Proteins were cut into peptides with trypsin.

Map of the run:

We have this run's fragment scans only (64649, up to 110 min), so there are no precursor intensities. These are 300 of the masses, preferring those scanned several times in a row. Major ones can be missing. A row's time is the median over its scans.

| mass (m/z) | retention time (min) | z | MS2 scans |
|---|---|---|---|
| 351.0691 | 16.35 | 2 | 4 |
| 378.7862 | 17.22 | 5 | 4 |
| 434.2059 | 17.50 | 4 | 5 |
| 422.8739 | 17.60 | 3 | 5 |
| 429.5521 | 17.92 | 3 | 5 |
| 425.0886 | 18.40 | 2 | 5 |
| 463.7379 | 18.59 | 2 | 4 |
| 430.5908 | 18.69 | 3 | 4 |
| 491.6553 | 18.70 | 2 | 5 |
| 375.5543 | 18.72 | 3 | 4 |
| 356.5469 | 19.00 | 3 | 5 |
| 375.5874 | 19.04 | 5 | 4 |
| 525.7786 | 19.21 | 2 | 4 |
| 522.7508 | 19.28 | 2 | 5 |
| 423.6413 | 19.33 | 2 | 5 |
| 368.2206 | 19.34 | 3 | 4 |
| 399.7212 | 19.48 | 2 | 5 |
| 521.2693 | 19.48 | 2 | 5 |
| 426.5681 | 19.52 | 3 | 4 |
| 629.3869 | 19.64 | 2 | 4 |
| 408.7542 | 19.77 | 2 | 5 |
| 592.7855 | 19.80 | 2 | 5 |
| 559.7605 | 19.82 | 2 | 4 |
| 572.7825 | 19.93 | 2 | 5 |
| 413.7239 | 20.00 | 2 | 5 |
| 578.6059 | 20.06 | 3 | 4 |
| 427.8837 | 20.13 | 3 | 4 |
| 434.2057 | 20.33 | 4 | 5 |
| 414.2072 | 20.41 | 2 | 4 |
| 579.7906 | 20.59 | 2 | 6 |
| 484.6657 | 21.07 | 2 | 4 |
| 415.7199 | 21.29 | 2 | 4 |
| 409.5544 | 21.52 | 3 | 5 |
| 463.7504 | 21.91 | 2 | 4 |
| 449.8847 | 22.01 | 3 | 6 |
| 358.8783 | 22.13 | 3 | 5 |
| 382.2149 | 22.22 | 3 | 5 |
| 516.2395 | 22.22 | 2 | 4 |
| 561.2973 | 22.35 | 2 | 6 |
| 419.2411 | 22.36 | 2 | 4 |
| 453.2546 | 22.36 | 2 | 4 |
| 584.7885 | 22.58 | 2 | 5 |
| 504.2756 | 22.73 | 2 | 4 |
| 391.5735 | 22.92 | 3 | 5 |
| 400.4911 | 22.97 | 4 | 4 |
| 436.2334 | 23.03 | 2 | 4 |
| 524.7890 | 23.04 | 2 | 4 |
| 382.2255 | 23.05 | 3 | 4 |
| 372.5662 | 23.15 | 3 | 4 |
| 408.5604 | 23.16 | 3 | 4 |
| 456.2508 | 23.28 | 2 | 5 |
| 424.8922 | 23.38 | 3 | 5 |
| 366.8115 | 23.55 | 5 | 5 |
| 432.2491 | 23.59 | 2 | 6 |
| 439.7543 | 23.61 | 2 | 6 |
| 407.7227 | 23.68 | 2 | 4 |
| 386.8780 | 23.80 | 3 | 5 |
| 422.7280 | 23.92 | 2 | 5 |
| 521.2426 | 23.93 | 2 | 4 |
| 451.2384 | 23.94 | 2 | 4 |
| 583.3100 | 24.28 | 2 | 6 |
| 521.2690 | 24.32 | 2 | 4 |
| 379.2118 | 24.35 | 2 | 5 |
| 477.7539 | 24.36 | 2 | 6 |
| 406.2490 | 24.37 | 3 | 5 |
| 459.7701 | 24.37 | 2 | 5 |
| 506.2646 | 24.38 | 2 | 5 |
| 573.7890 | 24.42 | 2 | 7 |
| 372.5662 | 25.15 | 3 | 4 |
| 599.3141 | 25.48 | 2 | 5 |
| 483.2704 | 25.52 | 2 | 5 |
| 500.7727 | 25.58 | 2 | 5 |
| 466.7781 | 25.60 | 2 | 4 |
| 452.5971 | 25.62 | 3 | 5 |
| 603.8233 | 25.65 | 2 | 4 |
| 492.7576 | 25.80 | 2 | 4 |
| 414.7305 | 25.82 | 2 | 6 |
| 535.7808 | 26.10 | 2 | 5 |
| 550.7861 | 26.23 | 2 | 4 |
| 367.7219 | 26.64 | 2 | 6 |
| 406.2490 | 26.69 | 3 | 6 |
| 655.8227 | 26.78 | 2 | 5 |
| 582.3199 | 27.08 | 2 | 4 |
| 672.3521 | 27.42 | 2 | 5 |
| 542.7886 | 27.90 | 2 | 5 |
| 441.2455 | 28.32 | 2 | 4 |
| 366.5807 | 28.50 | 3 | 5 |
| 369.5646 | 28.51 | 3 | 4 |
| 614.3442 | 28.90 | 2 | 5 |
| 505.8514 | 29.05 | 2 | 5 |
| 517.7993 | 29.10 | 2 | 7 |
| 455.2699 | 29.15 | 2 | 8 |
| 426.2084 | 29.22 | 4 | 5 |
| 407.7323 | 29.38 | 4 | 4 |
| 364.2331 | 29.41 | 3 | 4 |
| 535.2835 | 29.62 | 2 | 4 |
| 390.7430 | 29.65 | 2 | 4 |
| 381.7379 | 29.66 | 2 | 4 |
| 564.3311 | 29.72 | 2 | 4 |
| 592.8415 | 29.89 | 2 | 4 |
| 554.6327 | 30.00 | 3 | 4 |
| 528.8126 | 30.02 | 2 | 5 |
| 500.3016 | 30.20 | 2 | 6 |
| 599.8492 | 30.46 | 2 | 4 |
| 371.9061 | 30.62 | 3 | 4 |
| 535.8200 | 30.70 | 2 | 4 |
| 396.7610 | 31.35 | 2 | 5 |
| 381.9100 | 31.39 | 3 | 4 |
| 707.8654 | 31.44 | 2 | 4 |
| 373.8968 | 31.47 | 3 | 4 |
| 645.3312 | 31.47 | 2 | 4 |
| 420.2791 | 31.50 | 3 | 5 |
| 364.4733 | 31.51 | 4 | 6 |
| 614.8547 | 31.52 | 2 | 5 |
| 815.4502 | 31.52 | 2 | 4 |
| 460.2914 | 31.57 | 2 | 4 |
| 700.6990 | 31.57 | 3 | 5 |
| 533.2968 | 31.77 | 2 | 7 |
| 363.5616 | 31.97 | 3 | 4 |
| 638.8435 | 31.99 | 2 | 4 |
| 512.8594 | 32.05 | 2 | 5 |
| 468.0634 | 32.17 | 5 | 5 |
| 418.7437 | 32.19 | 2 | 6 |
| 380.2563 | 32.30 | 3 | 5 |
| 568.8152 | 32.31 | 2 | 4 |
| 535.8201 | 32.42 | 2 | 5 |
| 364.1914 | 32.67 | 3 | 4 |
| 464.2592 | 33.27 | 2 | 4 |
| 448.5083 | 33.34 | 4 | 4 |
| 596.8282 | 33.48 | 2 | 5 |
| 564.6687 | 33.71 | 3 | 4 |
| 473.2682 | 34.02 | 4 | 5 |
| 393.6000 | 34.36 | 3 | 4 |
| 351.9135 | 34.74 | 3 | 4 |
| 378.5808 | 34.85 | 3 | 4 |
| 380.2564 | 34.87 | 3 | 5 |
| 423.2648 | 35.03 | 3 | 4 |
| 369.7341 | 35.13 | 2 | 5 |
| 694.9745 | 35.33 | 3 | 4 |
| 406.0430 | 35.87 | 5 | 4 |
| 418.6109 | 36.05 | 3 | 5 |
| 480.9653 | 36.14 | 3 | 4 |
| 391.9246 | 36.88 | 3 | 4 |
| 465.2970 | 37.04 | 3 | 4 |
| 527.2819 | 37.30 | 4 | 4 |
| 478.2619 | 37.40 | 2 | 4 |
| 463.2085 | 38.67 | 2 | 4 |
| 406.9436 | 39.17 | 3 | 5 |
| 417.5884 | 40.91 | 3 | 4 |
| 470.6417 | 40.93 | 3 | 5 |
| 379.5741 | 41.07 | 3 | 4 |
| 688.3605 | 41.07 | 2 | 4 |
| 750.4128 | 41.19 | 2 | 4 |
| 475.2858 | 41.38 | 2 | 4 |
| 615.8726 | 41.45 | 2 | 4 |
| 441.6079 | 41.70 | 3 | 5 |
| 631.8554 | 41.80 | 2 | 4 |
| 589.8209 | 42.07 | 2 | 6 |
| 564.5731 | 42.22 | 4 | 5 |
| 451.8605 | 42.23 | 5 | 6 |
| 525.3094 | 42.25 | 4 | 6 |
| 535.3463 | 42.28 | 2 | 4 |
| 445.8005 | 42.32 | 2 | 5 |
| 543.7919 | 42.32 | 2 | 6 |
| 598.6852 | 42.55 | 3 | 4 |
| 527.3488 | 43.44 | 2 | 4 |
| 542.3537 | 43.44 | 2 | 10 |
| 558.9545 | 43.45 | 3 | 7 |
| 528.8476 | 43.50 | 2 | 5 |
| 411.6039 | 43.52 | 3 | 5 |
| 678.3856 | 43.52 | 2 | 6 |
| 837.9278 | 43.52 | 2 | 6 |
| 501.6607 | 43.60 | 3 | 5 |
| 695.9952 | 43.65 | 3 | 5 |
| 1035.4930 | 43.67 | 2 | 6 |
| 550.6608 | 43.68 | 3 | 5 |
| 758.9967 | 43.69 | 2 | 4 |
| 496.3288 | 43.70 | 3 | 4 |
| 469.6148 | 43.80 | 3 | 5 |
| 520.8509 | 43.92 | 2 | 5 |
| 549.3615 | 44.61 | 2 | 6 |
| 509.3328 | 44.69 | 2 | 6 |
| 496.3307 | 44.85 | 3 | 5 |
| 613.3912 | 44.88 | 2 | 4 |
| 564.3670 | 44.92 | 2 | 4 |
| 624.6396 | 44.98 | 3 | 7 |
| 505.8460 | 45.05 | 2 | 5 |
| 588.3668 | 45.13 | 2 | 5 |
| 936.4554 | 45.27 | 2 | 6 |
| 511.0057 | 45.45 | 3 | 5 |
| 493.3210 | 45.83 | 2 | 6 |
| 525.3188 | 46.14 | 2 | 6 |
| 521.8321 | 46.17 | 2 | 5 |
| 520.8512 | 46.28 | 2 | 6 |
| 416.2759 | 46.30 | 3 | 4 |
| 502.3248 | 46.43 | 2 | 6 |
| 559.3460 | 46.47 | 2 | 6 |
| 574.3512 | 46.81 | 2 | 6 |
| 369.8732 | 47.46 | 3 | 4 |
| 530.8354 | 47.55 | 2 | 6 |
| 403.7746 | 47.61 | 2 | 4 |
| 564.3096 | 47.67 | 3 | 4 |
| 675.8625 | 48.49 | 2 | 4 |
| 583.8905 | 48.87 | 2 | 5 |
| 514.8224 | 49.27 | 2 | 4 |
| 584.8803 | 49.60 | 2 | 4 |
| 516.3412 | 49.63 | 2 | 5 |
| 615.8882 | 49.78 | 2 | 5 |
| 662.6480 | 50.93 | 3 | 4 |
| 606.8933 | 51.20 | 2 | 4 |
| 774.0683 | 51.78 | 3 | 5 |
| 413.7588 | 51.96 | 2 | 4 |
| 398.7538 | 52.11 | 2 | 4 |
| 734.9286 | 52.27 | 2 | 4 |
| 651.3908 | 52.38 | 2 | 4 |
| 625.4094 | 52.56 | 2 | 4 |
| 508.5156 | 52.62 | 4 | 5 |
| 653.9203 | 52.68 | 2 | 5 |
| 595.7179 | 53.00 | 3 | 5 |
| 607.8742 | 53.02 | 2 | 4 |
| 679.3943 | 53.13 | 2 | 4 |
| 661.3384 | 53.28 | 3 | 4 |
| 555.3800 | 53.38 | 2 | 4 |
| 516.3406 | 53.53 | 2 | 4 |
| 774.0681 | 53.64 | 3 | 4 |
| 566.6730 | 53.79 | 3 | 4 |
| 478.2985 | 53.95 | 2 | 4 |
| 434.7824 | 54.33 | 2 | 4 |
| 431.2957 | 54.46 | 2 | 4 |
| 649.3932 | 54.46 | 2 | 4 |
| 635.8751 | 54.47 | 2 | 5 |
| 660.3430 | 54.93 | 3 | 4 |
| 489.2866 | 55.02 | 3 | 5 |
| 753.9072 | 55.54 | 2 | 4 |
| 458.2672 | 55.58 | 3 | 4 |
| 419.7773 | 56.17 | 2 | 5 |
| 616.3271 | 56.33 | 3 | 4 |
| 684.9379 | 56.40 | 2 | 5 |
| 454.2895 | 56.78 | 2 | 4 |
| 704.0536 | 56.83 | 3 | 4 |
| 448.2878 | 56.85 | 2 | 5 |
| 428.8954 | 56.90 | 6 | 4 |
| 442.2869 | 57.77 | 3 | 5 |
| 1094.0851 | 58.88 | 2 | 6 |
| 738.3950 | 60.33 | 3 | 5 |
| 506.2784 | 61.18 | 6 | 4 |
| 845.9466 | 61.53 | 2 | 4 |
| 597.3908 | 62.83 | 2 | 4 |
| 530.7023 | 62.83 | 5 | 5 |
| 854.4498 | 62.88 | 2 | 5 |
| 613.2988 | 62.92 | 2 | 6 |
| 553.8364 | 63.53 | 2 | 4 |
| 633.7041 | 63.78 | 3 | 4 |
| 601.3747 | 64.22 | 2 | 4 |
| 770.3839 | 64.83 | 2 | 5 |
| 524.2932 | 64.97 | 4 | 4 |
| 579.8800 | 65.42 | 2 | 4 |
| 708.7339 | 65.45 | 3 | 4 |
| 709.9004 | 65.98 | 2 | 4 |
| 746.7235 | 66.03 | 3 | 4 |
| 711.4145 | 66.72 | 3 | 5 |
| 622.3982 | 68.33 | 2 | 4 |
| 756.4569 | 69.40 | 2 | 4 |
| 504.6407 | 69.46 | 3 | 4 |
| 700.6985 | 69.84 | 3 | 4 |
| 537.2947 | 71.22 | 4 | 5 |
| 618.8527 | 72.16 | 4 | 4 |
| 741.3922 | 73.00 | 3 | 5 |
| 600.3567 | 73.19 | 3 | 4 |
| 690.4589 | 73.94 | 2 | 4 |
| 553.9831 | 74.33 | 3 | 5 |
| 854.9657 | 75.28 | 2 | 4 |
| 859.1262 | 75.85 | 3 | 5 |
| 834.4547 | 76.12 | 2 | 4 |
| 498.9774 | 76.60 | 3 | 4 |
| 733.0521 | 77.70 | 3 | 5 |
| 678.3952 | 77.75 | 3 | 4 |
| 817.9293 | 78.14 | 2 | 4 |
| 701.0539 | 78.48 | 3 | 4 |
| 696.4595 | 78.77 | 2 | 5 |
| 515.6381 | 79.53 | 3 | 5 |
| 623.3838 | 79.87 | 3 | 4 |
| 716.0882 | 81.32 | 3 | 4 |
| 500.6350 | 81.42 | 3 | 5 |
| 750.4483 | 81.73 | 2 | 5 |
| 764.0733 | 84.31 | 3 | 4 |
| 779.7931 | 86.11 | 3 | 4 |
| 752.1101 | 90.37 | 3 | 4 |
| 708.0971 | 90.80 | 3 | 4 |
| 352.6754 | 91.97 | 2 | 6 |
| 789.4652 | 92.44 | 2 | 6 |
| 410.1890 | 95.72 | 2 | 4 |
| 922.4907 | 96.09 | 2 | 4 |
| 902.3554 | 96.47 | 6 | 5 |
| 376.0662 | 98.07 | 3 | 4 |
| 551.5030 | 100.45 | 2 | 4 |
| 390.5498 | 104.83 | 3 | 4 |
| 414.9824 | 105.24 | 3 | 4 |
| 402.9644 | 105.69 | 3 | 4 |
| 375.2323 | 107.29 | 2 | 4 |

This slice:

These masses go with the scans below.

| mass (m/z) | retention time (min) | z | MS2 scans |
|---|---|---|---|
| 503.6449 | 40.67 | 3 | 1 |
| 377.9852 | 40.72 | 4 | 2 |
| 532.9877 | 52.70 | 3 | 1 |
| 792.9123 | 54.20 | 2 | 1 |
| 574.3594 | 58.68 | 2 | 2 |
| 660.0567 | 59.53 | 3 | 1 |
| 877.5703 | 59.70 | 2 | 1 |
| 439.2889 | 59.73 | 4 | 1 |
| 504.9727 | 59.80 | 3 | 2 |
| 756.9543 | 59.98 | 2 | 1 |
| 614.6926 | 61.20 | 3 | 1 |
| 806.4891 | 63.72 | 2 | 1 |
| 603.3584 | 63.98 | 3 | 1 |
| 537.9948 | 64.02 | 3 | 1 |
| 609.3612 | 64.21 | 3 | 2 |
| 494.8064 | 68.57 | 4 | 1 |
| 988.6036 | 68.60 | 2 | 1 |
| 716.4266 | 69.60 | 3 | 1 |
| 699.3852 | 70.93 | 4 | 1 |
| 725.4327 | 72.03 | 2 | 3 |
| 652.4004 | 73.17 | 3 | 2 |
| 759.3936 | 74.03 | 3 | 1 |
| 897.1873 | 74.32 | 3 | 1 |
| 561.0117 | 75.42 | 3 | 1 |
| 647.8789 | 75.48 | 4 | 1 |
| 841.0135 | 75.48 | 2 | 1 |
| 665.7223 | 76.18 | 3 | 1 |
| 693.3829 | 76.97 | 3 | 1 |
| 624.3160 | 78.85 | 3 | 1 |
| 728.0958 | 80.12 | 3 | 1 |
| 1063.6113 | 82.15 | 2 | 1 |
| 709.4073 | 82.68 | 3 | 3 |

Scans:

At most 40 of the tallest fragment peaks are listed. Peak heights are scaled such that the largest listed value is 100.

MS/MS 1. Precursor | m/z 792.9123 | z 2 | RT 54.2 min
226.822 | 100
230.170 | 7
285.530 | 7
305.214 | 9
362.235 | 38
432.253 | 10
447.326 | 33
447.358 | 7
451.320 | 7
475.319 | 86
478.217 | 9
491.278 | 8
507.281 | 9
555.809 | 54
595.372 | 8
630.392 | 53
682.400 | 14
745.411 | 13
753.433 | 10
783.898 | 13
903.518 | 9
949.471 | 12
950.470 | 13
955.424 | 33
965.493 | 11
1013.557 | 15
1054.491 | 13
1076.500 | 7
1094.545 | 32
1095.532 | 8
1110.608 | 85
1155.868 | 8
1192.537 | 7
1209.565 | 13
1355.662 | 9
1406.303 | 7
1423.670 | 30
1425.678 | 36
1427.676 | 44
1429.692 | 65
Ion assignments: 432.253 -> y(4) | 630.392 -> y(6) | 745.411 -> y(7) | 965.493 -> y(9) | 1094.545 -> y(10) | 1209.565 -> y(11) | 491.278 -> b(2) | 955.424 -> b(6) | 1054.491 -> b(7) | 1192.537 -> y(11)-NH3 | 783.898 -> prec-H2O^2+ | 305.214 -> cleaved tag
First choice: [+304.2071]-ADEGYDVVGTVR - 99%

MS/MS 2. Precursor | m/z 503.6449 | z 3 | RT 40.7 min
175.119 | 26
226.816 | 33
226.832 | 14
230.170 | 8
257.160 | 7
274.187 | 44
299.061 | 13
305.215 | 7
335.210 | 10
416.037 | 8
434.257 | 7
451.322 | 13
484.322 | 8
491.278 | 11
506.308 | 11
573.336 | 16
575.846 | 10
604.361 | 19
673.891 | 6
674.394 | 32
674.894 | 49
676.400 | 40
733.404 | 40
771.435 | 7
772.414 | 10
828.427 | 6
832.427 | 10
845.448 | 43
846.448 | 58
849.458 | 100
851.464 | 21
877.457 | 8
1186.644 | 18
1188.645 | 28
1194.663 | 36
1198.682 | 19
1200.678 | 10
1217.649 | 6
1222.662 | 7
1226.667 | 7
Ion assignments: 175.119 -> y(1) | 506.308 -> y(4) | 772.414 -> y(6) | 575.846 -> b(4)^2+ | 305.215 -> cleaved tag
First choice: [+304.2071]-K[+304.2071]HEFLAR - 90%

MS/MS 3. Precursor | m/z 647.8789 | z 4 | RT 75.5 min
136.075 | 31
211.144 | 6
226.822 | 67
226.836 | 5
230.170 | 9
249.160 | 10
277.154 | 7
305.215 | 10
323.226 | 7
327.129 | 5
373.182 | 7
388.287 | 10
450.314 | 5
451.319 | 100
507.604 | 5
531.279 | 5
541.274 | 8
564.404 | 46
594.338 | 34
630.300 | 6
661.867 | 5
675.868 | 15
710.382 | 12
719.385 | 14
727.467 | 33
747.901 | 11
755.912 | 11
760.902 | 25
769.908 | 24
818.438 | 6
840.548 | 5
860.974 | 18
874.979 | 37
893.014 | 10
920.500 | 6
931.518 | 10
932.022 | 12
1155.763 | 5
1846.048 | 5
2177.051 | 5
Ion assignments: 451.319 -> y(1) | 564.404 -> y(2) | 727.467 -> y(3) | 840.548 -> y(4) | 373.182 -> b(3) | 541.274 -> b(5) | 594.338 -> b(8)^2+ | 675.868 -> b(9)^2+ | 719.385 -> b(10)^2+ | 769.908 -> b(11)^2+ | 818.438 -> b(12)^2+ | 874.979 -> b(13)^2+ | 931.518 -> b(14)^2+ | 710.382 -> b(10)-H2O^2+ | 760.902 -> b(11)-H2O^2+ | 211.144 -> int. PL | 249.160 -> int. LY-CO | 277.154 -> int. LY | 136.075 -> Imm-Y | 305.215 -> cleaved tag | 932.022 -> b(14)^2+ M+1
First choice: TRDPAVDK[+304.2071]YSTPLLYLK[+304.2071] - 99%

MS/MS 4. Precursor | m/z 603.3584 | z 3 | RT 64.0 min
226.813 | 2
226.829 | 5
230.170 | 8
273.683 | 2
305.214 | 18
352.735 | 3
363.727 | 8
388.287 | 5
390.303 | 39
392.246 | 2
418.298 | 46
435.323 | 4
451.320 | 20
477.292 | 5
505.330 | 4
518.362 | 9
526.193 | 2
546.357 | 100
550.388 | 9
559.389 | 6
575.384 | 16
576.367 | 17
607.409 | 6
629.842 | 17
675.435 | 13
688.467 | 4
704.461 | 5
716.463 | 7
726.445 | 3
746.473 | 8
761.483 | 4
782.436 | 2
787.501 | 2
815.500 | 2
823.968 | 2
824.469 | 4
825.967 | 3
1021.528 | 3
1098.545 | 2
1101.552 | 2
Ion assignments: 451.320 -> y(1) | 550.388 -> y(2) | 607.409 -> y(3) | 704.461 -> y(4) | 352.735 -> y(4)^2+ | 761.483 -> y(5) | 392.246 -> b(1) | 505.330 -> b(2) | 576.367 -> b(3) | 675.435 -> b(4) | 746.473 -> b(5) | 815.500 -> b(6) | 787.501 -> a(6) | 305.214 -> cleaved tag
First choice: [+304.2071]-SIAVAS[-18.0106]TMGPGVK[+304.2071] - 45% / [+304.2071]-SIAVAST[-18.0106]MGPGVK[+304.2071] - 40%

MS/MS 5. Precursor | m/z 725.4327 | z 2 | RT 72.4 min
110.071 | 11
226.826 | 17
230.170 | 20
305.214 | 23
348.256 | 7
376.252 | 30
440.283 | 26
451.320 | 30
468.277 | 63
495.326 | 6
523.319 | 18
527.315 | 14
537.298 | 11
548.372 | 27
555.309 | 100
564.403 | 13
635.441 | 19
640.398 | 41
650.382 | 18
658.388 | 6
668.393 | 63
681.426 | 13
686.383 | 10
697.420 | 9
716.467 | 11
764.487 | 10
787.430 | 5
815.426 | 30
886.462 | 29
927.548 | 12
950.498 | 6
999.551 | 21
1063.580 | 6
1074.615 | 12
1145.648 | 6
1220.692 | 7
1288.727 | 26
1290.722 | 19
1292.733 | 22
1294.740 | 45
Ion assignments: 451.320 -> y(1) | 564.403 -> y(2) | 635.441 -> y(3) | 764.487 -> y(4) | 927.548 -> y(5) | 1074.615 -> y(6) | 376.252 -> b(1) | 523.319 -> b(2) | 686.383 -> b(3) | 815.426 -> b(4) | 886.462 -> b(5) | 999.551 -> b(6) | 348.256 -> a(1) | 495.326 -> a(2) | 658.388 -> a(3) | 787.430 -> a(4) | 305.214 -> cleaved tag
First choice: [+304.2071]-AFYEALK[+304.2071] - 99%

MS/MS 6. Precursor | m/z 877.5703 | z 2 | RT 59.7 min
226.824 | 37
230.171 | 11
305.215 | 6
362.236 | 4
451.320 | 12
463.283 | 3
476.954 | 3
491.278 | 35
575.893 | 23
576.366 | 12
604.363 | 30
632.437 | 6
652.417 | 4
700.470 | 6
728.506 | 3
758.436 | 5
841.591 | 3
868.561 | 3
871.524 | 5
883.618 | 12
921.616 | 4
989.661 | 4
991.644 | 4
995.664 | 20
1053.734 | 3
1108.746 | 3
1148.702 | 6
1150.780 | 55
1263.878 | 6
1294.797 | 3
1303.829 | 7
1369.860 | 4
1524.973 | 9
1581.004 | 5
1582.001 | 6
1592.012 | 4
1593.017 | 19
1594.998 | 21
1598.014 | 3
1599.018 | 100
Ion assignments: 451.320 -> y(1) | 883.618 -> y(2) | 1053.734 -> y(4) | 1150.780 -> y(5) | 575.893 -> y(5)^2+ | 1263.878 -> y(6) | 632.437 -> y(6)^2+ | 362.236 -> b(1) | 491.278 -> b(2) | 604.363 -> b(3) | 758.436 -> b(5) | 871.524 -> b(6) | 1303.829 -> b(7) | 652.417 -> b(7)^2+ | 463.283 -> a(2) | 576.366 -> a(3) | 868.561 -> prec-H2O^2+ | 700.470 -> int. PGLK[+304.2071] | 305.215 -> cleaved tag
First choice: [+304.2071]-GEIPGLK[+304.2071]K[+304.2071] - 99%

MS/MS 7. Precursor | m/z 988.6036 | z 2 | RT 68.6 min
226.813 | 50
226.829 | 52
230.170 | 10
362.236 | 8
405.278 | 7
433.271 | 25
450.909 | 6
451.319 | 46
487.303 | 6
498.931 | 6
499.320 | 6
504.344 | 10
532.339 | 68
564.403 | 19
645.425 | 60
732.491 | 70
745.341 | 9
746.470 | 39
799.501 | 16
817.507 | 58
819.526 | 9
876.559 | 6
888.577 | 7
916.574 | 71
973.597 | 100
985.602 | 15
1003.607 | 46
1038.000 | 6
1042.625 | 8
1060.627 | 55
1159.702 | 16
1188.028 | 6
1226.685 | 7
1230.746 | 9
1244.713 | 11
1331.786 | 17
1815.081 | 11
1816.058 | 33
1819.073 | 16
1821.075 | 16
Ion assignments: 451.319 -> y(1) | 564.403 -> y(2) | 732.491 -> y(4) | 819.526 -> y(5) | 973.597 -> y(7) | 487.303 -> y(7)^2+ | 1060.627 -> y(8) | 1159.702 -> y(9) | 1230.746 -> y(10) | 1331.786 -> y(11) | 362.236 -> b(1) | 433.271 -> b(2) | 532.339 -> b(3) | 645.425 -> b(4) | 746.470 -> b(5) | 817.507 -> b(6) | 916.574 -> b(7) | 1003.607 -> b(8) | 1244.713 -> b(11) | 1042.625 -> y(8)-H2O | 799.501 -> b(6)-H2O | 985.602 -> b(8)-H2O | 405.278 -> a(2) | 504.344 -> a(3) | 888.577 -> a(7)
First choice: [+304.2071]-GAVITAVSPGSPALK[+304.2071] - 99%

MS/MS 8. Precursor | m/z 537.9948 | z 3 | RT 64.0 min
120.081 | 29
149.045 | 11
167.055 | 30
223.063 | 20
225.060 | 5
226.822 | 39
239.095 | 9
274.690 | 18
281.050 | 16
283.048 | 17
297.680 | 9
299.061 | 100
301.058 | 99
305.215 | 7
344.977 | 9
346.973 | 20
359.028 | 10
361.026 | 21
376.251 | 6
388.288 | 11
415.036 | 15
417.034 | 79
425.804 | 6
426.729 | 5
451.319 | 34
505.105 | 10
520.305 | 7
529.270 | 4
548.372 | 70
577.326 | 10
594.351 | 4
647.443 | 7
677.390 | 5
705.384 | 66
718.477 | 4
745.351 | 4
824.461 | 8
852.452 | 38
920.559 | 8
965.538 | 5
Ion assignments: 451.319 -> y(1) | 548.372 -> y(2) | 274.690 -> y(2)^2+ | 647.443 -> y(3) | 376.251 -> b(1) | 520.305 -> b(3) | 577.326 -> b(4) | 705.384 -> b(5) | 852.452 -> b(6) | 965.538 -> b(7) | 677.390 -> a(5) | 824.461 -> a(6) | 120.081 -> Imm-F | 305.215 -> cleaved tag
First choice: [+304.2071]-ASGGQFIVPK[+304.2071] - 99%

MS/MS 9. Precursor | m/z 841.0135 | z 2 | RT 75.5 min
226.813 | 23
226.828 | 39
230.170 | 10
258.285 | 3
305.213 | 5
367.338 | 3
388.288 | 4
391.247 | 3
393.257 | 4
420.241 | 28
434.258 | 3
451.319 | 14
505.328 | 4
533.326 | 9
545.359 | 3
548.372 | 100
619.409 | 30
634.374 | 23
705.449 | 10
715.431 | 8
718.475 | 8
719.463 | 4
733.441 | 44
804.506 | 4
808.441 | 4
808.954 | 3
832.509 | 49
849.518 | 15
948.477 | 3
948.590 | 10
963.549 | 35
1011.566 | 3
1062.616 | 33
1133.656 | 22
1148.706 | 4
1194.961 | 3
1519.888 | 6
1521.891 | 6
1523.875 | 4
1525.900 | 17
Ion assignments: 451.319 -> y(1) | 548.372 -> y(2) | 619.409 -> y(3) | 718.475 -> y(4) | 849.518 -> y(5) | 948.590 -> y(6) | 1148.706 -> y(8) | 420.241 -> b(1) | 533.326 -> b(2) | 634.374 -> b(3) | 733.441 -> b(4) | 832.509 -> b(5) | 963.549 -> b(6) | 1062.616 -> b(7) | 1133.656 -> b(8) | 715.431 -> b(4)-H2O | 505.328 -> a(2) | 705.449 -> a(4) | 305.213 -> cleaved tag
First choice: [+304.2071]-DITVVMVAPK[+304.2071] - 99%

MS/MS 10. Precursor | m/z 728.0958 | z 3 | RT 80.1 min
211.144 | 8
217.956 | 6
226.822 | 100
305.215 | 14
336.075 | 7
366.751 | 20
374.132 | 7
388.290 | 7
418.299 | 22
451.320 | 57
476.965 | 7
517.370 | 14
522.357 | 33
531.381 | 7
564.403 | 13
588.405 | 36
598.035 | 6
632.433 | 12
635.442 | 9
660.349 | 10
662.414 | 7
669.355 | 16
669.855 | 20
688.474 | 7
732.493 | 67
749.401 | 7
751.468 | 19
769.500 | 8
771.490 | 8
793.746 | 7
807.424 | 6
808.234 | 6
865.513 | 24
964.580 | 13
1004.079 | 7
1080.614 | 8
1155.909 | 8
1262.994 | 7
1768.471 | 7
Ion assignments: 451.320 -> y(1) | 522.357 -> y(2) | 635.442 -> y(3) | 732.493 -> y(4) | 366.751 -> y(4)^2+ | 418.299 -> b(1) | 517.370 -> b(2) | 588.405 -> b(3) | 751.468 -> b(4) | 865.513 -> b(5) | 964.580 -> b(6) | 211.144 -> int. LP | 374.132 -> int. DSNG | 305.215 -> cleaved tag
First choice: [+304.2071]-LVAYNVDSNGLPLAK[+304.2071] - 99%

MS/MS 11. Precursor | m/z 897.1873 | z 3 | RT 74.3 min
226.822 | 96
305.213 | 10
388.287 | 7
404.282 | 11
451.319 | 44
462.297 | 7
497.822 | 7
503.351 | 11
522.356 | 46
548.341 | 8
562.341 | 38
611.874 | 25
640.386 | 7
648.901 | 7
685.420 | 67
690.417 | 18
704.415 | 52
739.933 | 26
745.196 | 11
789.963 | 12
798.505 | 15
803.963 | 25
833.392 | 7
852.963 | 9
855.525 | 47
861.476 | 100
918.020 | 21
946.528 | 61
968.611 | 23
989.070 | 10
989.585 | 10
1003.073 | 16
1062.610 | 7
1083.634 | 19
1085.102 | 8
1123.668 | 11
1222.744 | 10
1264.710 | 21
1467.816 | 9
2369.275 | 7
Ion assignments: 451.319 -> y(1) | 522.356 -> y(2) | 685.420 -> y(3) | 798.505 -> y(4) | 855.525 -> y(5) | 968.611 -> y(6) | 1083.634 -> y(7) | 1467.816 -> y(11) | 462.297 -> b(2)^2+ | 497.822 -> b(3)^2+ | 1123.668 -> b(4) | 562.341 -> b(4)^2+ | 1222.744 -> b(5) | 611.874 -> b(5)^2+ | 640.386 -> b(6)^2+ | 704.415 -> b(7)^2+ | 739.933 -> b(8)^2+ | 803.963 -> b(9)^2+ | 861.476 -> b(10)^2+ | 918.020 -> b(11)^2+ | 946.528 -> b(12)^2+ | 1003.073 -> b(13)^2+ | 1264.710 -> y(9)-H2O | 852.963 -> b(10)-NH3^2+ | 305.213 -> cleaved tag
First choice: [+304.2071]-WK[+304.2071]AEVGQAQDLGIYAK[+304.2071] - 98%

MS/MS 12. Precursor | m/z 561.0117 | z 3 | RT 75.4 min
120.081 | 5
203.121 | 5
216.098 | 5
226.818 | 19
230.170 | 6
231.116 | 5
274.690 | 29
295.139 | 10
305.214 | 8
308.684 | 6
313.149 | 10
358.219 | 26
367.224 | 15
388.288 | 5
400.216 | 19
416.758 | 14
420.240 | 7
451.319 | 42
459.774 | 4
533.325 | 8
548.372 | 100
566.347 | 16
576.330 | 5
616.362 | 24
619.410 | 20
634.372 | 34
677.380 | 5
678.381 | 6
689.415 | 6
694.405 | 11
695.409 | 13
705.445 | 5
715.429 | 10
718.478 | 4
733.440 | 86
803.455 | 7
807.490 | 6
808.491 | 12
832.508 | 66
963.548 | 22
The same neutral mass as scan 9, in a different charge state and at about the same time. Shared peaks include that scan's b(3), b(4), b(5), b(6), y(1), y(2), y(3) and y(4).
Ion assignments: 451.319 -> y(1) | 548.372 -> y(2) | 274.690 -> y(2)^2+ | 619.410 -> y(3) | 718.478 -> y(4) | 420.240 -> b(1) | 533.325 -> b(2) | 634.372 -> b(3) | 733.440 -> b(4) | 832.508 -> b(5) | 963.548 -> b(6) | 566.347 -> y(8)-NH3^2+ | 616.362 -> b(3)-H2O | 715.429 -> b(4)-H2O | 705.445 -> a(4) | 203.121 -> int. VM-CO | 231.116 -> int. VM | 305.214 -> cleaved tag
First choice: [+304.2071]-DITVVMVAPK[+304.2071] - 99%

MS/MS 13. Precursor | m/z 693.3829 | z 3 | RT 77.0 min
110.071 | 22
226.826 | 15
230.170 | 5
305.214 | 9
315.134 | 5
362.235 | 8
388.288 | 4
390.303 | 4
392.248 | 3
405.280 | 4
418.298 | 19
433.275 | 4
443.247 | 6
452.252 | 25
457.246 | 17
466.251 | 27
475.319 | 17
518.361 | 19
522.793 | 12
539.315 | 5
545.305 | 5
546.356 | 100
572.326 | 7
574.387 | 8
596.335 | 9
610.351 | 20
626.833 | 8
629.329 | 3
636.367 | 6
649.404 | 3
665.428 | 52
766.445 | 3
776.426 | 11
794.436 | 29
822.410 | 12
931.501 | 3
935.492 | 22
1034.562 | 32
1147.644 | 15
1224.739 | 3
Ion assignments: 822.410 -> y(7) | 935.492 -> y(8) | 1034.562 -> y(9) | 1147.644 -> y(10) | 539.315 -> b(2) | 610.351 -> b(3) | 794.436 -> b(5) | 931.501 -> b(6) | 466.251 -> b(6)^2+ | 522.793 -> b(7)^2+ | 572.326 -> b(8)^2+ | 776.426 -> b(5)-H2O | 457.246 -> b(6)-H2O^2+ | 766.445 -> a(5) | 110.071 -> Imm-H | 305.214 -> cleaved tag
First choice: [+304.2071]-FSAPSHIVLENVTFGR - 90%

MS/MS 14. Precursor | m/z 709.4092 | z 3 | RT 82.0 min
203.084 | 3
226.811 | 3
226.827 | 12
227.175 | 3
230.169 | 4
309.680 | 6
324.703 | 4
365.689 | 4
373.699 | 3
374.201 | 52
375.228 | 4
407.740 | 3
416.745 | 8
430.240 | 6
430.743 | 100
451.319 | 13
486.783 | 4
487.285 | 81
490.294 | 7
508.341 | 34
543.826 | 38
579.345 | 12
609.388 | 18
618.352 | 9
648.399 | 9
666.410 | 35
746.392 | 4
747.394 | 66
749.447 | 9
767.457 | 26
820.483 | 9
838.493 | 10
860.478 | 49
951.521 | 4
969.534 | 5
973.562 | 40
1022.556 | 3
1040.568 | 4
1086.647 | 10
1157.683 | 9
Ion assignments: 451.319 -> y(1) | 508.341 -> y(2) | 609.388 -> y(3) | 666.410 -> y(4) | 767.457 -> y(5) | 838.493 -> y(6) | 969.534 -> y(7) | 1040.568 -> y(8) | 490.294 -> b(2) | 618.352 -> b(3) | 747.394 -> b(4) | 860.478 -> b(5) | 973.562 -> b(6) | 1086.647 -> b(7) | 1157.683 -> b(8) | 648.399 -> y(4)-H2O | 324.703 -> y(4)-H2O^2+ | 749.447 -> y(5)-H2O | 375.228 -> y(5)-H2O^2+ | 820.483 -> y(6)-H2O | 951.521 -> y(7)-H2O | 1022.556 -> y(8)-H2O | 203.084 -> int. AM | 227.175 -> int. IL
First choice: [+304.2071]-GQQEILLAMATGTGK[+304.2071] - 99%

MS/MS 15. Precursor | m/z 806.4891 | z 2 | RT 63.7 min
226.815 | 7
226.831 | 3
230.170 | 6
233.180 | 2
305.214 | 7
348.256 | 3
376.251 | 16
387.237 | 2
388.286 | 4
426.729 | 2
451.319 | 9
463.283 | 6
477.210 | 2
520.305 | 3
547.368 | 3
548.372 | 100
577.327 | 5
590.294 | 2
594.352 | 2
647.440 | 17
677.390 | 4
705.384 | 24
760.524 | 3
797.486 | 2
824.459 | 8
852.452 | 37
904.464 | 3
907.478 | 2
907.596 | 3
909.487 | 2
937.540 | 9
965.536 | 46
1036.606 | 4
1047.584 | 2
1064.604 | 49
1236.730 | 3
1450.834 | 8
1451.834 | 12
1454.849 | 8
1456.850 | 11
The same neutral mass as scan 8, at another charge and at about the same time. The peaks in common include scan 8's b(3), b(4), b(5), b(6), b(7), y(1), y(2) and y(3).
Ion assignments: 451.319 -> y(1) | 548.372 -> y(2) | 647.440 -> y(3) | 760.524 -> y(4) | 907.596 -> y(5) | 1236.730 -> y(9) | 376.251 -> b(1) | 463.283 -> b(2) | 520.305 -> b(3) | 577.327 -> b(4) | 705.384 -> b(5) | 852.452 -> b(6) | 965.536 -> b(7) | 1064.604 -> b(8) | 1047.584 -> b(8)-NH3 | 348.256 -> a(1) | 677.390 -> a(5) | 824.459 -> a(6) | 937.540 -> a(7) | 1036.606 -> a(8) | 797.486 -> prec-H2O^2+ | 305.214 -> cleaved tag
First choice: [+304.2071]-ASGGQFIVPK[+304.2071] - 99%

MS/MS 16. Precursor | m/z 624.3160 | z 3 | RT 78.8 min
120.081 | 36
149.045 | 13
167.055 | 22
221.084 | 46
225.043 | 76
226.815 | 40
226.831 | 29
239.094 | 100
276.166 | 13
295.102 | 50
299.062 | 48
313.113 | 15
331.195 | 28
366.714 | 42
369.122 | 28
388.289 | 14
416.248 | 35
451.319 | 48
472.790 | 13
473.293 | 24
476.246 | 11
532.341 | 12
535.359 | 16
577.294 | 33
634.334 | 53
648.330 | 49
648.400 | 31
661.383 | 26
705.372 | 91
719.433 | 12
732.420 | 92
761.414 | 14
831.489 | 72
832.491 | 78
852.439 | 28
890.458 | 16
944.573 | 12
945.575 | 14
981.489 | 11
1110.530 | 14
Ion assignments: 276.166 -> y(2) | 476.246 -> y(4) | 577.294 -> y(5) | 648.330 -> y(6) | 761.414 -> y(7) | 890.458 -> y(8) | 634.334 -> b(3) | 705.372 -> b(4) | 852.439 -> b(5) | 981.489 -> b(6) | 1110.530 -> b(7) | 120.081 -> Imm-F
First choice: [+304.2071]-DVDAFEELATAETR - 99%

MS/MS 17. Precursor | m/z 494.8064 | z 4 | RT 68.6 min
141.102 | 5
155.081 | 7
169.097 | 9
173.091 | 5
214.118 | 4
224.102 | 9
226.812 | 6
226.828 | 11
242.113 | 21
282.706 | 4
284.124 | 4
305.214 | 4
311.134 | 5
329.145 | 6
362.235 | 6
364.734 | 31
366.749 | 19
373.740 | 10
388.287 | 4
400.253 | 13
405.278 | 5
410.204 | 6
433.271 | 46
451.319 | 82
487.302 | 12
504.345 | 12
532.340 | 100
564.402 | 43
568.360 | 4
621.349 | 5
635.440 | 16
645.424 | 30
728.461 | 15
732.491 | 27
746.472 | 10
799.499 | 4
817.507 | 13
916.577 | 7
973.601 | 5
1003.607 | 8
The same neutral mass as scan 7, at another charge and at about the same time. The peaks in common include scan 7's b(6), b(7), b(8), y(1), y(2), y(4), y(7) and y(7)^2+.
Ion assignments: 451.319 -> y(1) | 564.402 -> y(2) | 282.706 -> y(2)^2+ | 635.440 -> y(3) | 732.491 -> y(4) | 366.749 -> y(4)^2+ | 973.601 -> y(7) | 487.302 -> y(7)^2+ | 362.235 -> b(1) | 433.271 -> b(2) | 532.340 -> b(3) | 645.424 -> b(4) | 746.472 -> b(5) | 817.507 -> b(6) | 916.577 -> b(7) | 1003.607 -> b(8) | 728.461 -> b(5)-H2O | 799.499 -> b(6)-H2O | 405.278 -> a(2) | 504.345 -> a(3) | 141.102 -> int. PA-CO | 155.081 -> int. PG | 169.097 -> int. PA | 173.091 -> int. TA | 224.102 -> int. SPG-H2O | 242.113 -> int. SPG | 329.145 -> int. SPGS | 410.204 -> int. PGSPA | 305.214 -> cleaved tag
First choice: [+304.2071]-GAVITAVSPGSPALK[+304.2071] - 99%

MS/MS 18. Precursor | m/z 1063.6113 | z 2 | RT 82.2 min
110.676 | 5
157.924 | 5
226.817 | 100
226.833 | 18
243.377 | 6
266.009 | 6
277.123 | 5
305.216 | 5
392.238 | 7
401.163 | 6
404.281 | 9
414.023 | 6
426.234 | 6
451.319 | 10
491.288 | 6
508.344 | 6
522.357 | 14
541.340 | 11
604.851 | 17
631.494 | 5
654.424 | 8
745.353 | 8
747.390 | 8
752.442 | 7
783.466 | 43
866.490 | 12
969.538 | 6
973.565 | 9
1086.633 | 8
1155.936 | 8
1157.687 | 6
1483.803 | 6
The same neutral mass as scan 14, at another charge and at about the same time. Shared peaks include that scan's b(4), b(6), b(7), b(8), y(1), y(2) and y(7).
Ion assignments: 451.319 -> y(1) | 508.344 -> y(2) | 969.538 -> y(7) | 747.390 -> b(4) | 973.565 -> b(6) | 1086.633 -> b(7) | 1157.687 -> b(8) | 305.216 -> cleaved tag
First choice: [+304.2071]-GQQEILLAMATGTGK[+304.2071] - 90%

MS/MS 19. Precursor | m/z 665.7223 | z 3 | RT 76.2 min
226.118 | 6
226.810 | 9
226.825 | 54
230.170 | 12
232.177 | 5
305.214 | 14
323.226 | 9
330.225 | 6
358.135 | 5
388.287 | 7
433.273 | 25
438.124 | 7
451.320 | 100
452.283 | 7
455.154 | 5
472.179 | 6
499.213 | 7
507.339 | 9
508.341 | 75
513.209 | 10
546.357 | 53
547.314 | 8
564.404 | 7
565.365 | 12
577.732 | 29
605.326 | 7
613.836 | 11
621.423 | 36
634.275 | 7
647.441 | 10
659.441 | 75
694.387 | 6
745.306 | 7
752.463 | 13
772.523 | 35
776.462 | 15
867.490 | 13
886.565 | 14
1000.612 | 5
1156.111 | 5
Ion assignments: 451.320 -> y(1) | 508.341 -> y(2) | 621.423 -> y(3) | 752.463 -> y(4) | 867.490 -> y(5) | 433.273 -> b(1) | 546.357 -> b(2) | 659.441 -> b(3) | 772.523 -> b(4) | 886.565 -> b(5) | 1000.612 -> b(6) | 358.135 -> int. NQD | 472.179 -> int. NNQD | 305.214 -> cleaved tag
First choice: [+304.2071]-QLLLNNQDMLGK[+304.2071] - 99%

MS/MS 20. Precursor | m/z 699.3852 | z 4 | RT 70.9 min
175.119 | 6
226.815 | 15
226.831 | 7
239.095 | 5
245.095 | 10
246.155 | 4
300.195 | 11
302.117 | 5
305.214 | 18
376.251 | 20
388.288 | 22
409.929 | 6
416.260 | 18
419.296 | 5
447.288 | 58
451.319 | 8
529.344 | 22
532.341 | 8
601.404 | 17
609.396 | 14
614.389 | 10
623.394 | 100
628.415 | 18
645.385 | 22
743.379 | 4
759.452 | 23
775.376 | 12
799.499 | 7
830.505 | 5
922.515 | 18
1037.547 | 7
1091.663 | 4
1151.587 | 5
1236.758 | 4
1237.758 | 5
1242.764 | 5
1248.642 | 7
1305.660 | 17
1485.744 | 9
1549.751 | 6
Ion assignments: 175.119 -> y(1) | 246.155 -> y(2) | 416.260 -> y(4) | 529.344 -> y(5) | 628.415 -> y(6) | 759.452 -> y(7) | 922.515 -> y(8) | 1037.547 -> y(9) | 1151.587 -> y(10) | 1248.642 -> y(11) | 1305.660 -> y(12) | 1549.751 -> y(14) | 775.376 -> y(14)^2+ | 376.251 -> b(1) | 447.288 -> b(2) | 645.385 -> b(4) | 623.394 -> b(7)^2+ | 1485.744 -> y(14)-CH4SO | 743.379 -> y(14)-CH4SO^2+ | 614.389 -> b(7)-H2O^2+ | 419.296 -> a(2) | 245.095 -> int. PM[+15.9949] | 302.117 -> int. PM[+15.9949]G | 799.499 -> int. PTPAK[+304.2071] | 305.214 -> cleaved tag
First choice: [+304.2071]-AAPTPAK[+304.2071]PM[+15.9949]GPNDYMVIGLAR - 99%

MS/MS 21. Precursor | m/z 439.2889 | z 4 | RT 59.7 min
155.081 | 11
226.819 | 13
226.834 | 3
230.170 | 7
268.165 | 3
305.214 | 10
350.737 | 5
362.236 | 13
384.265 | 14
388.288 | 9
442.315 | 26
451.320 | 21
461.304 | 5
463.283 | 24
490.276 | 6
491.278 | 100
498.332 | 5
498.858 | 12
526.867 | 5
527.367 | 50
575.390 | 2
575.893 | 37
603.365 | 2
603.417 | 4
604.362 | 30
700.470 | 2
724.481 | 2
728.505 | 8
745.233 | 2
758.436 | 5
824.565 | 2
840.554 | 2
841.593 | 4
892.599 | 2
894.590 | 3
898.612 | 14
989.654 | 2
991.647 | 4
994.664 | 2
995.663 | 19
The same neutral mass as scan 6, in a different charge state and at about the same time. Shared peaks include that scan's b(1), b(2), b(3), b(5), y(1) and y(5)^2+.
Ion assignments: 451.320 -> y(1) | 442.315 -> y(2)^2+ | 498.858 -> y(3)^2+ | 527.367 -> y(4)^2+ | 575.893 -> y(5)^2+ | 384.265 -> y(5)^3+ | 362.236 -> b(1) | 491.278 -> b(2) | 604.362 -> b(3) | 758.436 -> b(5) | 463.283 -> a(2) | 155.081 -> int. PG | 268.165 -> int. IPG | 603.417 -> int. GLK[+304.2071] | 700.470 -> int. PGLK[+304.2071] | 305.214 -> cleaved tag
First choice: [+304.2071]-GEIPGLK[+304.2071]K[+304.2071] - 99%

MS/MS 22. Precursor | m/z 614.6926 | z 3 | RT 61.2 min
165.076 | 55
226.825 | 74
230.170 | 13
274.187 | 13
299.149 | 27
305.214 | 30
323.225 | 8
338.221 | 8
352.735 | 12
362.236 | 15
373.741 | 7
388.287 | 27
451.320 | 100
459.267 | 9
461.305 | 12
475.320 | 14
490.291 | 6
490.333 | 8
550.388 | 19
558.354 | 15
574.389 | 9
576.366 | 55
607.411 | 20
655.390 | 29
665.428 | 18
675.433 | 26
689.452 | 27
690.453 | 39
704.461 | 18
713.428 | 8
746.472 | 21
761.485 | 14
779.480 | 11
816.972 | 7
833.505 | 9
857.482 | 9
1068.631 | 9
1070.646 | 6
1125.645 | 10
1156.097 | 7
Ion assignments: 451.320 -> y(1) | 550.388 -> y(2) | 607.411 -> y(3) | 704.461 -> y(4) | 352.735 -> y(4)^2+ | 761.485 -> y(5) | 576.366 -> b(3) | 675.433 -> b(4) | 746.472 -> b(5) | 833.505 -> b(6) | 558.354 -> b(3)-H2O | 305.214 -> cleaved tag
First choice: [+304.2071]-SIAVASTM[+15.9949]GPGVK[+304.2071] - 99%

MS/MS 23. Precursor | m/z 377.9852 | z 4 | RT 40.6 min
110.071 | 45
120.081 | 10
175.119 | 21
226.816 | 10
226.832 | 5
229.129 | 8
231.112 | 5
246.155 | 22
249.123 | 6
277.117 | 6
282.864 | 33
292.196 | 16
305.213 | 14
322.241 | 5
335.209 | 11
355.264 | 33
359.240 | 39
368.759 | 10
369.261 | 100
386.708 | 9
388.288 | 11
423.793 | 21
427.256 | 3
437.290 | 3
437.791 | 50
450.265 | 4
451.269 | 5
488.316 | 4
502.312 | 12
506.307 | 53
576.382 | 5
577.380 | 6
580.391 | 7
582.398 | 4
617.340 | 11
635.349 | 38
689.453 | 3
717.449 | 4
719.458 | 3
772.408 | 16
The same neutral mass as scan 2, at another charge and at about the same time. The peaks in common include scan 2's y(1), y(4) and y(6).
Ion assignments: 175.119 -> y(1) | 246.155 -> y(2) | 359.240 -> y(3) | 506.307 -> y(4) | 635.349 -> y(5) | 772.408 -> y(6) | 386.708 -> y(6)^2+ | 369.261 -> b(1)^2+ | 437.791 -> b(2)^2+ | 292.196 -> b(2)^3+ | 502.312 -> b(3)^2+ | 335.209 -> b(3)^3+ | 229.129 -> y(2)-NH3 | 617.340 -> y(5)-H2O | 249.123 -> int. EF-CO | 277.117 -> int. EF | 110.071 -> Imm-H | 120.081 -> Imm-F | 305.213 -> cleaved tag
First choice: [+304.2071]-K[+304.2071]HEFLAR - 99%

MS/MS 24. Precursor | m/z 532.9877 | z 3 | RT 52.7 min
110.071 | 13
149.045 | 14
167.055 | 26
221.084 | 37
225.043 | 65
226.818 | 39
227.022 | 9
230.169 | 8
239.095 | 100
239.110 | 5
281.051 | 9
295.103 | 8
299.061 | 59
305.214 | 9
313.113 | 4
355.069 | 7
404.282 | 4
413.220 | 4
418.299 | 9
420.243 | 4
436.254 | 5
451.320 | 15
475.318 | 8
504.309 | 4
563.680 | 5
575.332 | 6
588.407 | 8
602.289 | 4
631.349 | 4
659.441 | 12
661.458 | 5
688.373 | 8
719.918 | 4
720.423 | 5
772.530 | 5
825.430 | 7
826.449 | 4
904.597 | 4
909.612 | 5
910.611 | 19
Ion assignments: 631.349 -> y(7) | 688.373 -> y(8) | 825.430 -> y(9) | 413.220 -> y(9)^2+ | 475.318 -> b(2) | 588.407 -> b(3) | 659.441 -> b(4) | 772.530 -> b(5) | 110.071 -> Imm-H | 305.214 -> cleaved tag
First choice: [+304.2071]-AVIAIHGGAGAISR - 80%

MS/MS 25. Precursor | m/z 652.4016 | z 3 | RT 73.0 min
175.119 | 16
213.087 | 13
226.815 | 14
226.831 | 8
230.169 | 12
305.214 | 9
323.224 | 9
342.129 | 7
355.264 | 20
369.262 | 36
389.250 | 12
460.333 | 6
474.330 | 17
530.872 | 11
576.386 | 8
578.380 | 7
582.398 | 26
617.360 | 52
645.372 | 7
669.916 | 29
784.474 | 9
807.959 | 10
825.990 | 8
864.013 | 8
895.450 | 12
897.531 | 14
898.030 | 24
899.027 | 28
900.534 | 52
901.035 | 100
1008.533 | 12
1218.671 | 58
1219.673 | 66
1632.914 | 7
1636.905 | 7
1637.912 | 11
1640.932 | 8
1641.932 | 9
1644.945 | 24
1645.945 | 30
Ion assignments: 175.119 -> y(1) | 389.250 -> y(3) | 617.360 -> y(5) | 895.450 -> y(7) | 1008.533 -> y(8) | 1218.671 -> y(10) | 369.262 -> b(1)^2+ | 474.330 -> b(3)^2+ | 530.872 -> b(4)^2+ | 669.916 -> b(6)^2+ | 825.990 -> b(9)-NH3^2+ | 305.214 -> cleaved tag | 1219.673 -> y(10) M+1
First choice: [+304.2071]-K[+304.2071]PIIYDVETLR - 99%

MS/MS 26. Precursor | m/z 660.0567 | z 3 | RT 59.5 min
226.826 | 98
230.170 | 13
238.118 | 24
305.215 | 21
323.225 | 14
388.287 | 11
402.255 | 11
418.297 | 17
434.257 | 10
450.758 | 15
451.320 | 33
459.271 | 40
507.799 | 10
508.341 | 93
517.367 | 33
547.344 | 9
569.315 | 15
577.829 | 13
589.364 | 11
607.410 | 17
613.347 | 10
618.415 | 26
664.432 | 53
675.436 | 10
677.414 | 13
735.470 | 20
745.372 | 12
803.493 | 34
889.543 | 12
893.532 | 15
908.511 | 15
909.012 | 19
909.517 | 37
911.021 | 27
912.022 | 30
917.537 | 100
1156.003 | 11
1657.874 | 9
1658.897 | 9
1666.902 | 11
Ion assignments: 451.320 -> y(1) | 508.341 -> y(2) | 607.410 -> y(3) | 664.432 -> y(4) | 735.470 -> y(5) | 893.532 -> y(7) | 418.297 -> b(1) | 517.367 -> b(2) | 618.415 -> b(3) | 675.436 -> b(4) | 803.493 -> b(5) | 917.537 -> b(6) | 889.543 -> a(6) | 305.215 -> cleaved tag
First choice: [+304.2071]-LVTGQNPASAAGVGK[+304.2071] - 99%

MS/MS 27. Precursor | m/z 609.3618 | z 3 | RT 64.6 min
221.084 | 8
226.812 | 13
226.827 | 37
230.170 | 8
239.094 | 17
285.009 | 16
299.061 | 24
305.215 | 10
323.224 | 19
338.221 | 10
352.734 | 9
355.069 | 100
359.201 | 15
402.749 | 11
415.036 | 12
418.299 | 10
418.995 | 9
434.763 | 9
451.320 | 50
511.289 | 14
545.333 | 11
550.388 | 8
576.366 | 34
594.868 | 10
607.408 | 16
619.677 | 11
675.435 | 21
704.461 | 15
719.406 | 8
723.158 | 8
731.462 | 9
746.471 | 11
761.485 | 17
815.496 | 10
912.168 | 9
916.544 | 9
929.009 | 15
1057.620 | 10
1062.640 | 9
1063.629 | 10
Compared with scan 22, the neutral mass is about 15.99 Da lighter. The peaks in common include scan 22's b(4), b(5), y(1), y(2), y(3), y(4), y(4)^2+ and y(5).
Ion assignments: 451.320 -> y(1) | 550.388 -> y(2) | 607.408 -> y(3) | 704.461 -> y(4) | 352.734 -> y(4)^2+ | 761.485 -> y(5) | 576.366 -> b(3) | 675.435 -> b(4) | 746.471 -> b(5) | 815.496 -> b(6)-H2O | 916.544 -> b(7)-H2O | 305.215 -> cleaved tag
First choice: [+304.2071]-SIAVASTMGPGVK[+304.2071] - 99%

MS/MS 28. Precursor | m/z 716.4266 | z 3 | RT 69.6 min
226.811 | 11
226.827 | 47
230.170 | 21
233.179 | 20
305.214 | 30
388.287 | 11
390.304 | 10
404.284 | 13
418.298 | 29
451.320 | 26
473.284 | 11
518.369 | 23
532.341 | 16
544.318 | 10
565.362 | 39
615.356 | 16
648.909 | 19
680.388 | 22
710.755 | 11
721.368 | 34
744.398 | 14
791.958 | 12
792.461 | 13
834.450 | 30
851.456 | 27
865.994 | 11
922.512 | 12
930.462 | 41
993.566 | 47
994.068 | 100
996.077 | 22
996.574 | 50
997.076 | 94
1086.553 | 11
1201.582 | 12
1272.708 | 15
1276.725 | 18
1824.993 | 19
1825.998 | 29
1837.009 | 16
Ion assignments: 451.320 -> y(1) | 565.362 -> y(3) | 680.388 -> y(4) | 648.909 -> y(7)^2+ | 418.298 -> b(1) | 532.341 -> b(2) | 851.456 -> b(5) | 791.958 -> b(9)^2+ | 390.304 -> a(1) | 710.755 -> prec-NH3^3+ | 305.214 -> cleaved tag | 792.461 -> b(9)^2+ M+1
First choice: [+304.2071]-LNFGDAIK[+304.2071]DGGK[+304.2071] - 60% / [+304.2071]-INFGDAIK[+304.2071]DGGK[+304.2071] - 35%
Another precursor seems to contribute: [+304.2071]-DTTTIIDGVGEEAAIQGR [z=3] - 473.284 -> y(4) | 544.318 -> y(5) | 615.356 -> y(6) | 744.398 -> y(7) | 930.462 -> y(9) | 1086.553 -> y(11) | 1201.582 -> y(12)

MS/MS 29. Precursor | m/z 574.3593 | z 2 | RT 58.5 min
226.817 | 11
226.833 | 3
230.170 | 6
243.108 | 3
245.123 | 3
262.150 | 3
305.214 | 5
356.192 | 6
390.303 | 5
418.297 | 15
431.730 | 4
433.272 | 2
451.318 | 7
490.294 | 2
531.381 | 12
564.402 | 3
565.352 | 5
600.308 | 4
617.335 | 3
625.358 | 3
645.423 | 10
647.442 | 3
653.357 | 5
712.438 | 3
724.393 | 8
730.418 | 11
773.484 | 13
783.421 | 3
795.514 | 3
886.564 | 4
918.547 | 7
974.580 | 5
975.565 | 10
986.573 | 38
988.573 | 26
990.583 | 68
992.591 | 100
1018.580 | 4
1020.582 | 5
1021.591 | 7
Ion assignments: 262.150 -> y(2) | 617.335 -> y(5) | 730.418 -> y(6) | 418.297 -> b(1) | 531.381 -> b(2) | 645.423 -> b(3) | 773.484 -> b(4) | 886.564 -> b(5) | 245.123 -> y(2)-NH3 | 600.308 -> y(5)-NH3 | 390.303 -> a(1) | 565.352 -> prec-H2O^2+ | 305.214 -> cleaved tag
First choice: [+304.2071]-IINQLSR - 99%

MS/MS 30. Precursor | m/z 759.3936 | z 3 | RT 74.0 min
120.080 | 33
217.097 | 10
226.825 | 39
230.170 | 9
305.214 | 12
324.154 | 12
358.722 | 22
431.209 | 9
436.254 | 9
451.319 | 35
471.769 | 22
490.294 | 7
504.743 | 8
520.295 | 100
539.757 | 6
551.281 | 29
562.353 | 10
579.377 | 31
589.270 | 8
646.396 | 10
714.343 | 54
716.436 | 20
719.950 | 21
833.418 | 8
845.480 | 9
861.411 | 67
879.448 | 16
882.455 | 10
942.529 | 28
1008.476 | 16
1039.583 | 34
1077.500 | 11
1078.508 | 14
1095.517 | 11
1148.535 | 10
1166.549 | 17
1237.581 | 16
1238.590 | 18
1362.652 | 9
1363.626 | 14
Ion assignments: 451.319 -> y(1) | 579.377 -> y(2) | 716.436 -> y(3) | 358.722 -> y(3)^2+ | 845.480 -> y(4) | 942.529 -> y(5) | 471.769 -> y(5)^2+ | 1039.583 -> y(6) | 520.295 -> y(6)^2+ | 436.254 -> b(1) | 551.281 -> b(2) | 714.343 -> b(3) | 861.411 -> b(4) | 1008.476 -> b(5) | 1095.517 -> b(6) | 1166.549 -> b(7) | 1237.581 -> b(8) | 562.353 -> y(2)-NH3 | 1077.500 -> b(6)-H2O | 1148.535 -> b(7)-H2O | 833.418 -> a(4) | 324.154 -> int. PPE | 589.270 -> int. PPEHQ | 120.080 -> Imm-F | 305.214 -> cleaved tag | 1078.508 -> b(6)-H2O M+1 | 1238.590 -> b(8) M+1
First choice: [+304.2071]-MDYFFSAAPPEHQK[+304.2071] - 99%

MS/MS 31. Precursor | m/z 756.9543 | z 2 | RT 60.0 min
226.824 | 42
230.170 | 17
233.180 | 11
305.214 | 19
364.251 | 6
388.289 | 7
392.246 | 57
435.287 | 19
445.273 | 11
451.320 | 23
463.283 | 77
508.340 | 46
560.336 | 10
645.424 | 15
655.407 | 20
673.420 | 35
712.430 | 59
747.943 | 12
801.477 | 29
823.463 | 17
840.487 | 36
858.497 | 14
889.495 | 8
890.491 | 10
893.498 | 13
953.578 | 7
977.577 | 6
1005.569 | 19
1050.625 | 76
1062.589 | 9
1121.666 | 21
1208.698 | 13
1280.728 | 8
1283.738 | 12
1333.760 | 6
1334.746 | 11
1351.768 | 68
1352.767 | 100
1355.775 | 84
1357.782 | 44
Ion assignments: 451.320 -> y(1) | 508.340 -> y(2) | 655.407 -> y(3) | 712.430 -> y(4) | 840.487 -> y(5) | 953.578 -> y(6) | 1050.625 -> y(7) | 1121.666 -> y(8) | 392.246 -> b(1) | 463.283 -> b(2) | 560.336 -> b(3) | 673.420 -> b(4) | 801.477 -> b(5) | 858.497 -> b(6) | 1005.569 -> b(7) | 1062.589 -> b(8) | 823.463 -> y(5)-NH3 | 445.273 -> b(2)-H2O | 364.251 -> a(1) | 435.287 -> a(2) | 645.424 -> a(4) | 977.577 -> a(7) | 747.943 -> prec-H2O^2+ | 305.214 -> cleaved tag
First choice: [+304.2071]-SAPIQGFGK[+304.2071] - 99%

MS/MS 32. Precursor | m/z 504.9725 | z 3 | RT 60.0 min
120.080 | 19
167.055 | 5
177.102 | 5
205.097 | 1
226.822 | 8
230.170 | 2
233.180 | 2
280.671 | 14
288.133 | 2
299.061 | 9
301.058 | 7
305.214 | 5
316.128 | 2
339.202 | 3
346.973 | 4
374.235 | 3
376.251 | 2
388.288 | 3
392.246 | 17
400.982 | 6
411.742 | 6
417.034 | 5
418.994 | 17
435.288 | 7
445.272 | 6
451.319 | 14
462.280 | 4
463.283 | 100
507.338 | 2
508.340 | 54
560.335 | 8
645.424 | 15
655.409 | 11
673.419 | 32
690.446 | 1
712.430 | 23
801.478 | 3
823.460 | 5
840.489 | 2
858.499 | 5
The same neutral mass as scan 31, at another charge and at about the same time. The peaks in common include scan 31's b(4), b(5), b(6), y(1), y(2), y(3), y(4) and y(5).
Ion assignments: 451.319 -> y(1) | 508.340 -> y(2) | 655.409 -> y(3) | 712.430 -> y(4) | 840.489 -> y(5) | 392.246 -> b(1) | 463.283 -> b(2) | 560.335 -> b(3) | 673.419 -> b(4) | 801.478 -> b(5) | 858.499 -> b(6) | 823.460 -> y(5)-NH3 | 445.272 -> b(2)-H2O | 435.288 -> a(2) | 645.424 -> a(4) | 177.102 -> int. GF-CO | 205.097 -> int. GF | 339.202 -> int. PIQ | 120.080 -> Imm-F | 305.214 -> cleaved tag
First choice: [+304.2071]-SAPIQGFGK[+304.2071] - 99%

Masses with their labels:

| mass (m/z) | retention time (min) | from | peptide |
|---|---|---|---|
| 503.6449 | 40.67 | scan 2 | [+304.2071]-K[+304.2071]HEFLAR |
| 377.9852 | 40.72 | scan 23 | [+304.2071]-K[+304.2071]HEFLAR |
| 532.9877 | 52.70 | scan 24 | [+304.2071]-AVIAIHGGAGAISR (uncertain) |
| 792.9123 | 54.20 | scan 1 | [+304.2071]-ADEGYDVVGTVR |
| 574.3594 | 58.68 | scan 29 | [+304.2071]-IINQLSR |
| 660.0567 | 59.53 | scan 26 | [+304.2071]-LVTGQNPASAAGVGK[+304.2071] |
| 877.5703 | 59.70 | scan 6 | [+304.2071]-GEIPGLK[+304.2071]K[+304.2071] |
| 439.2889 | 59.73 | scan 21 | [+304.2071]-GEIPGLK[+304.2071]K[+304.2071] |
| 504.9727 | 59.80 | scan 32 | [+304.2071]-SAPIQGFGK[+304.2071] |
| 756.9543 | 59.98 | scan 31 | [+304.2071]-SAPIQGFGK[+304.2071] |
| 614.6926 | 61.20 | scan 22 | [+304.2071]-SIAVASTM[+15.9949]GPGVK[+304.2071] |
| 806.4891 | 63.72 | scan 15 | [+304.2071]-ASGGQFIVPK[+304.2071] |
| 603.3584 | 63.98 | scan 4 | [+304.2071]-SIAVAS[-18.0106]TMGPGVK[+304.2071] (site uncertain) |
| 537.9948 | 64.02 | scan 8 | [+304.2071]-ASGGQFIVPK[+304.2071] |
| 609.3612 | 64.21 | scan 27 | [+304.2071]-SIAVASTMGPGVK[+304.2071] |
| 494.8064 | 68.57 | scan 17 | [+304.2071]-GAVITAVSPGSPALK[+304.2071] |
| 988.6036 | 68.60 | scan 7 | [+304.2071]-GAVITAVSPGSPALK[+304.2071] |
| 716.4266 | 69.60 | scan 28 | [+304.2071]-LNFGDAIK[+304.2071]DGGK[+304.2071] (I or L uncertain) |
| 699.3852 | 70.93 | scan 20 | [+304.2071]-AAPTPAK[+304.2071]PM[+15.9949]GPNDYMVIGLAR |
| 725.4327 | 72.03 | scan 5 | [+304.2071]-AFYEALK[+304.2071] |
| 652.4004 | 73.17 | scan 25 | [+304.2071]-K[+304.2071]PIIYDVETLR |
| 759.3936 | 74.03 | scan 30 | [+304.2071]-MDYFFSAAPPEHQK[+304.2071] |
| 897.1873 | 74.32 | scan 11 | [+304.2071]-WK[+304.2071]AEVGQAQDLGIYAK[+304.2071] |
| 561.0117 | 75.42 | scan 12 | [+304.2071]-DITVVMVAPK[+304.2071] |
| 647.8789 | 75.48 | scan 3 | TRDPAVDK[+304.2071]YSTPLLYLK[+304.2071] |
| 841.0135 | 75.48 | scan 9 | [+304.2071]-DITVVMVAPK[+304.2071] |
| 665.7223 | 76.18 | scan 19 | [+304.2071]-QLLLNNQDMLGK[+304.2071] |
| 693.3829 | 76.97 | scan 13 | [+304.2071]-FSAPSHIVLENVTFGR |
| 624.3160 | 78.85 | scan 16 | [+304.2071]-DVDAFEELATAETR |
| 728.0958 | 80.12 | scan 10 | [+304.2071]-LVAYNVDSNGLPLAK[+304.2071] |
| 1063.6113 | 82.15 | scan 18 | [+304.2071]-GQQEILLAMATGTGK[+304.2071] |
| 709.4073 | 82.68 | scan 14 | [+304.2071]-GQQEILLAMATGTGK[+304.2071] |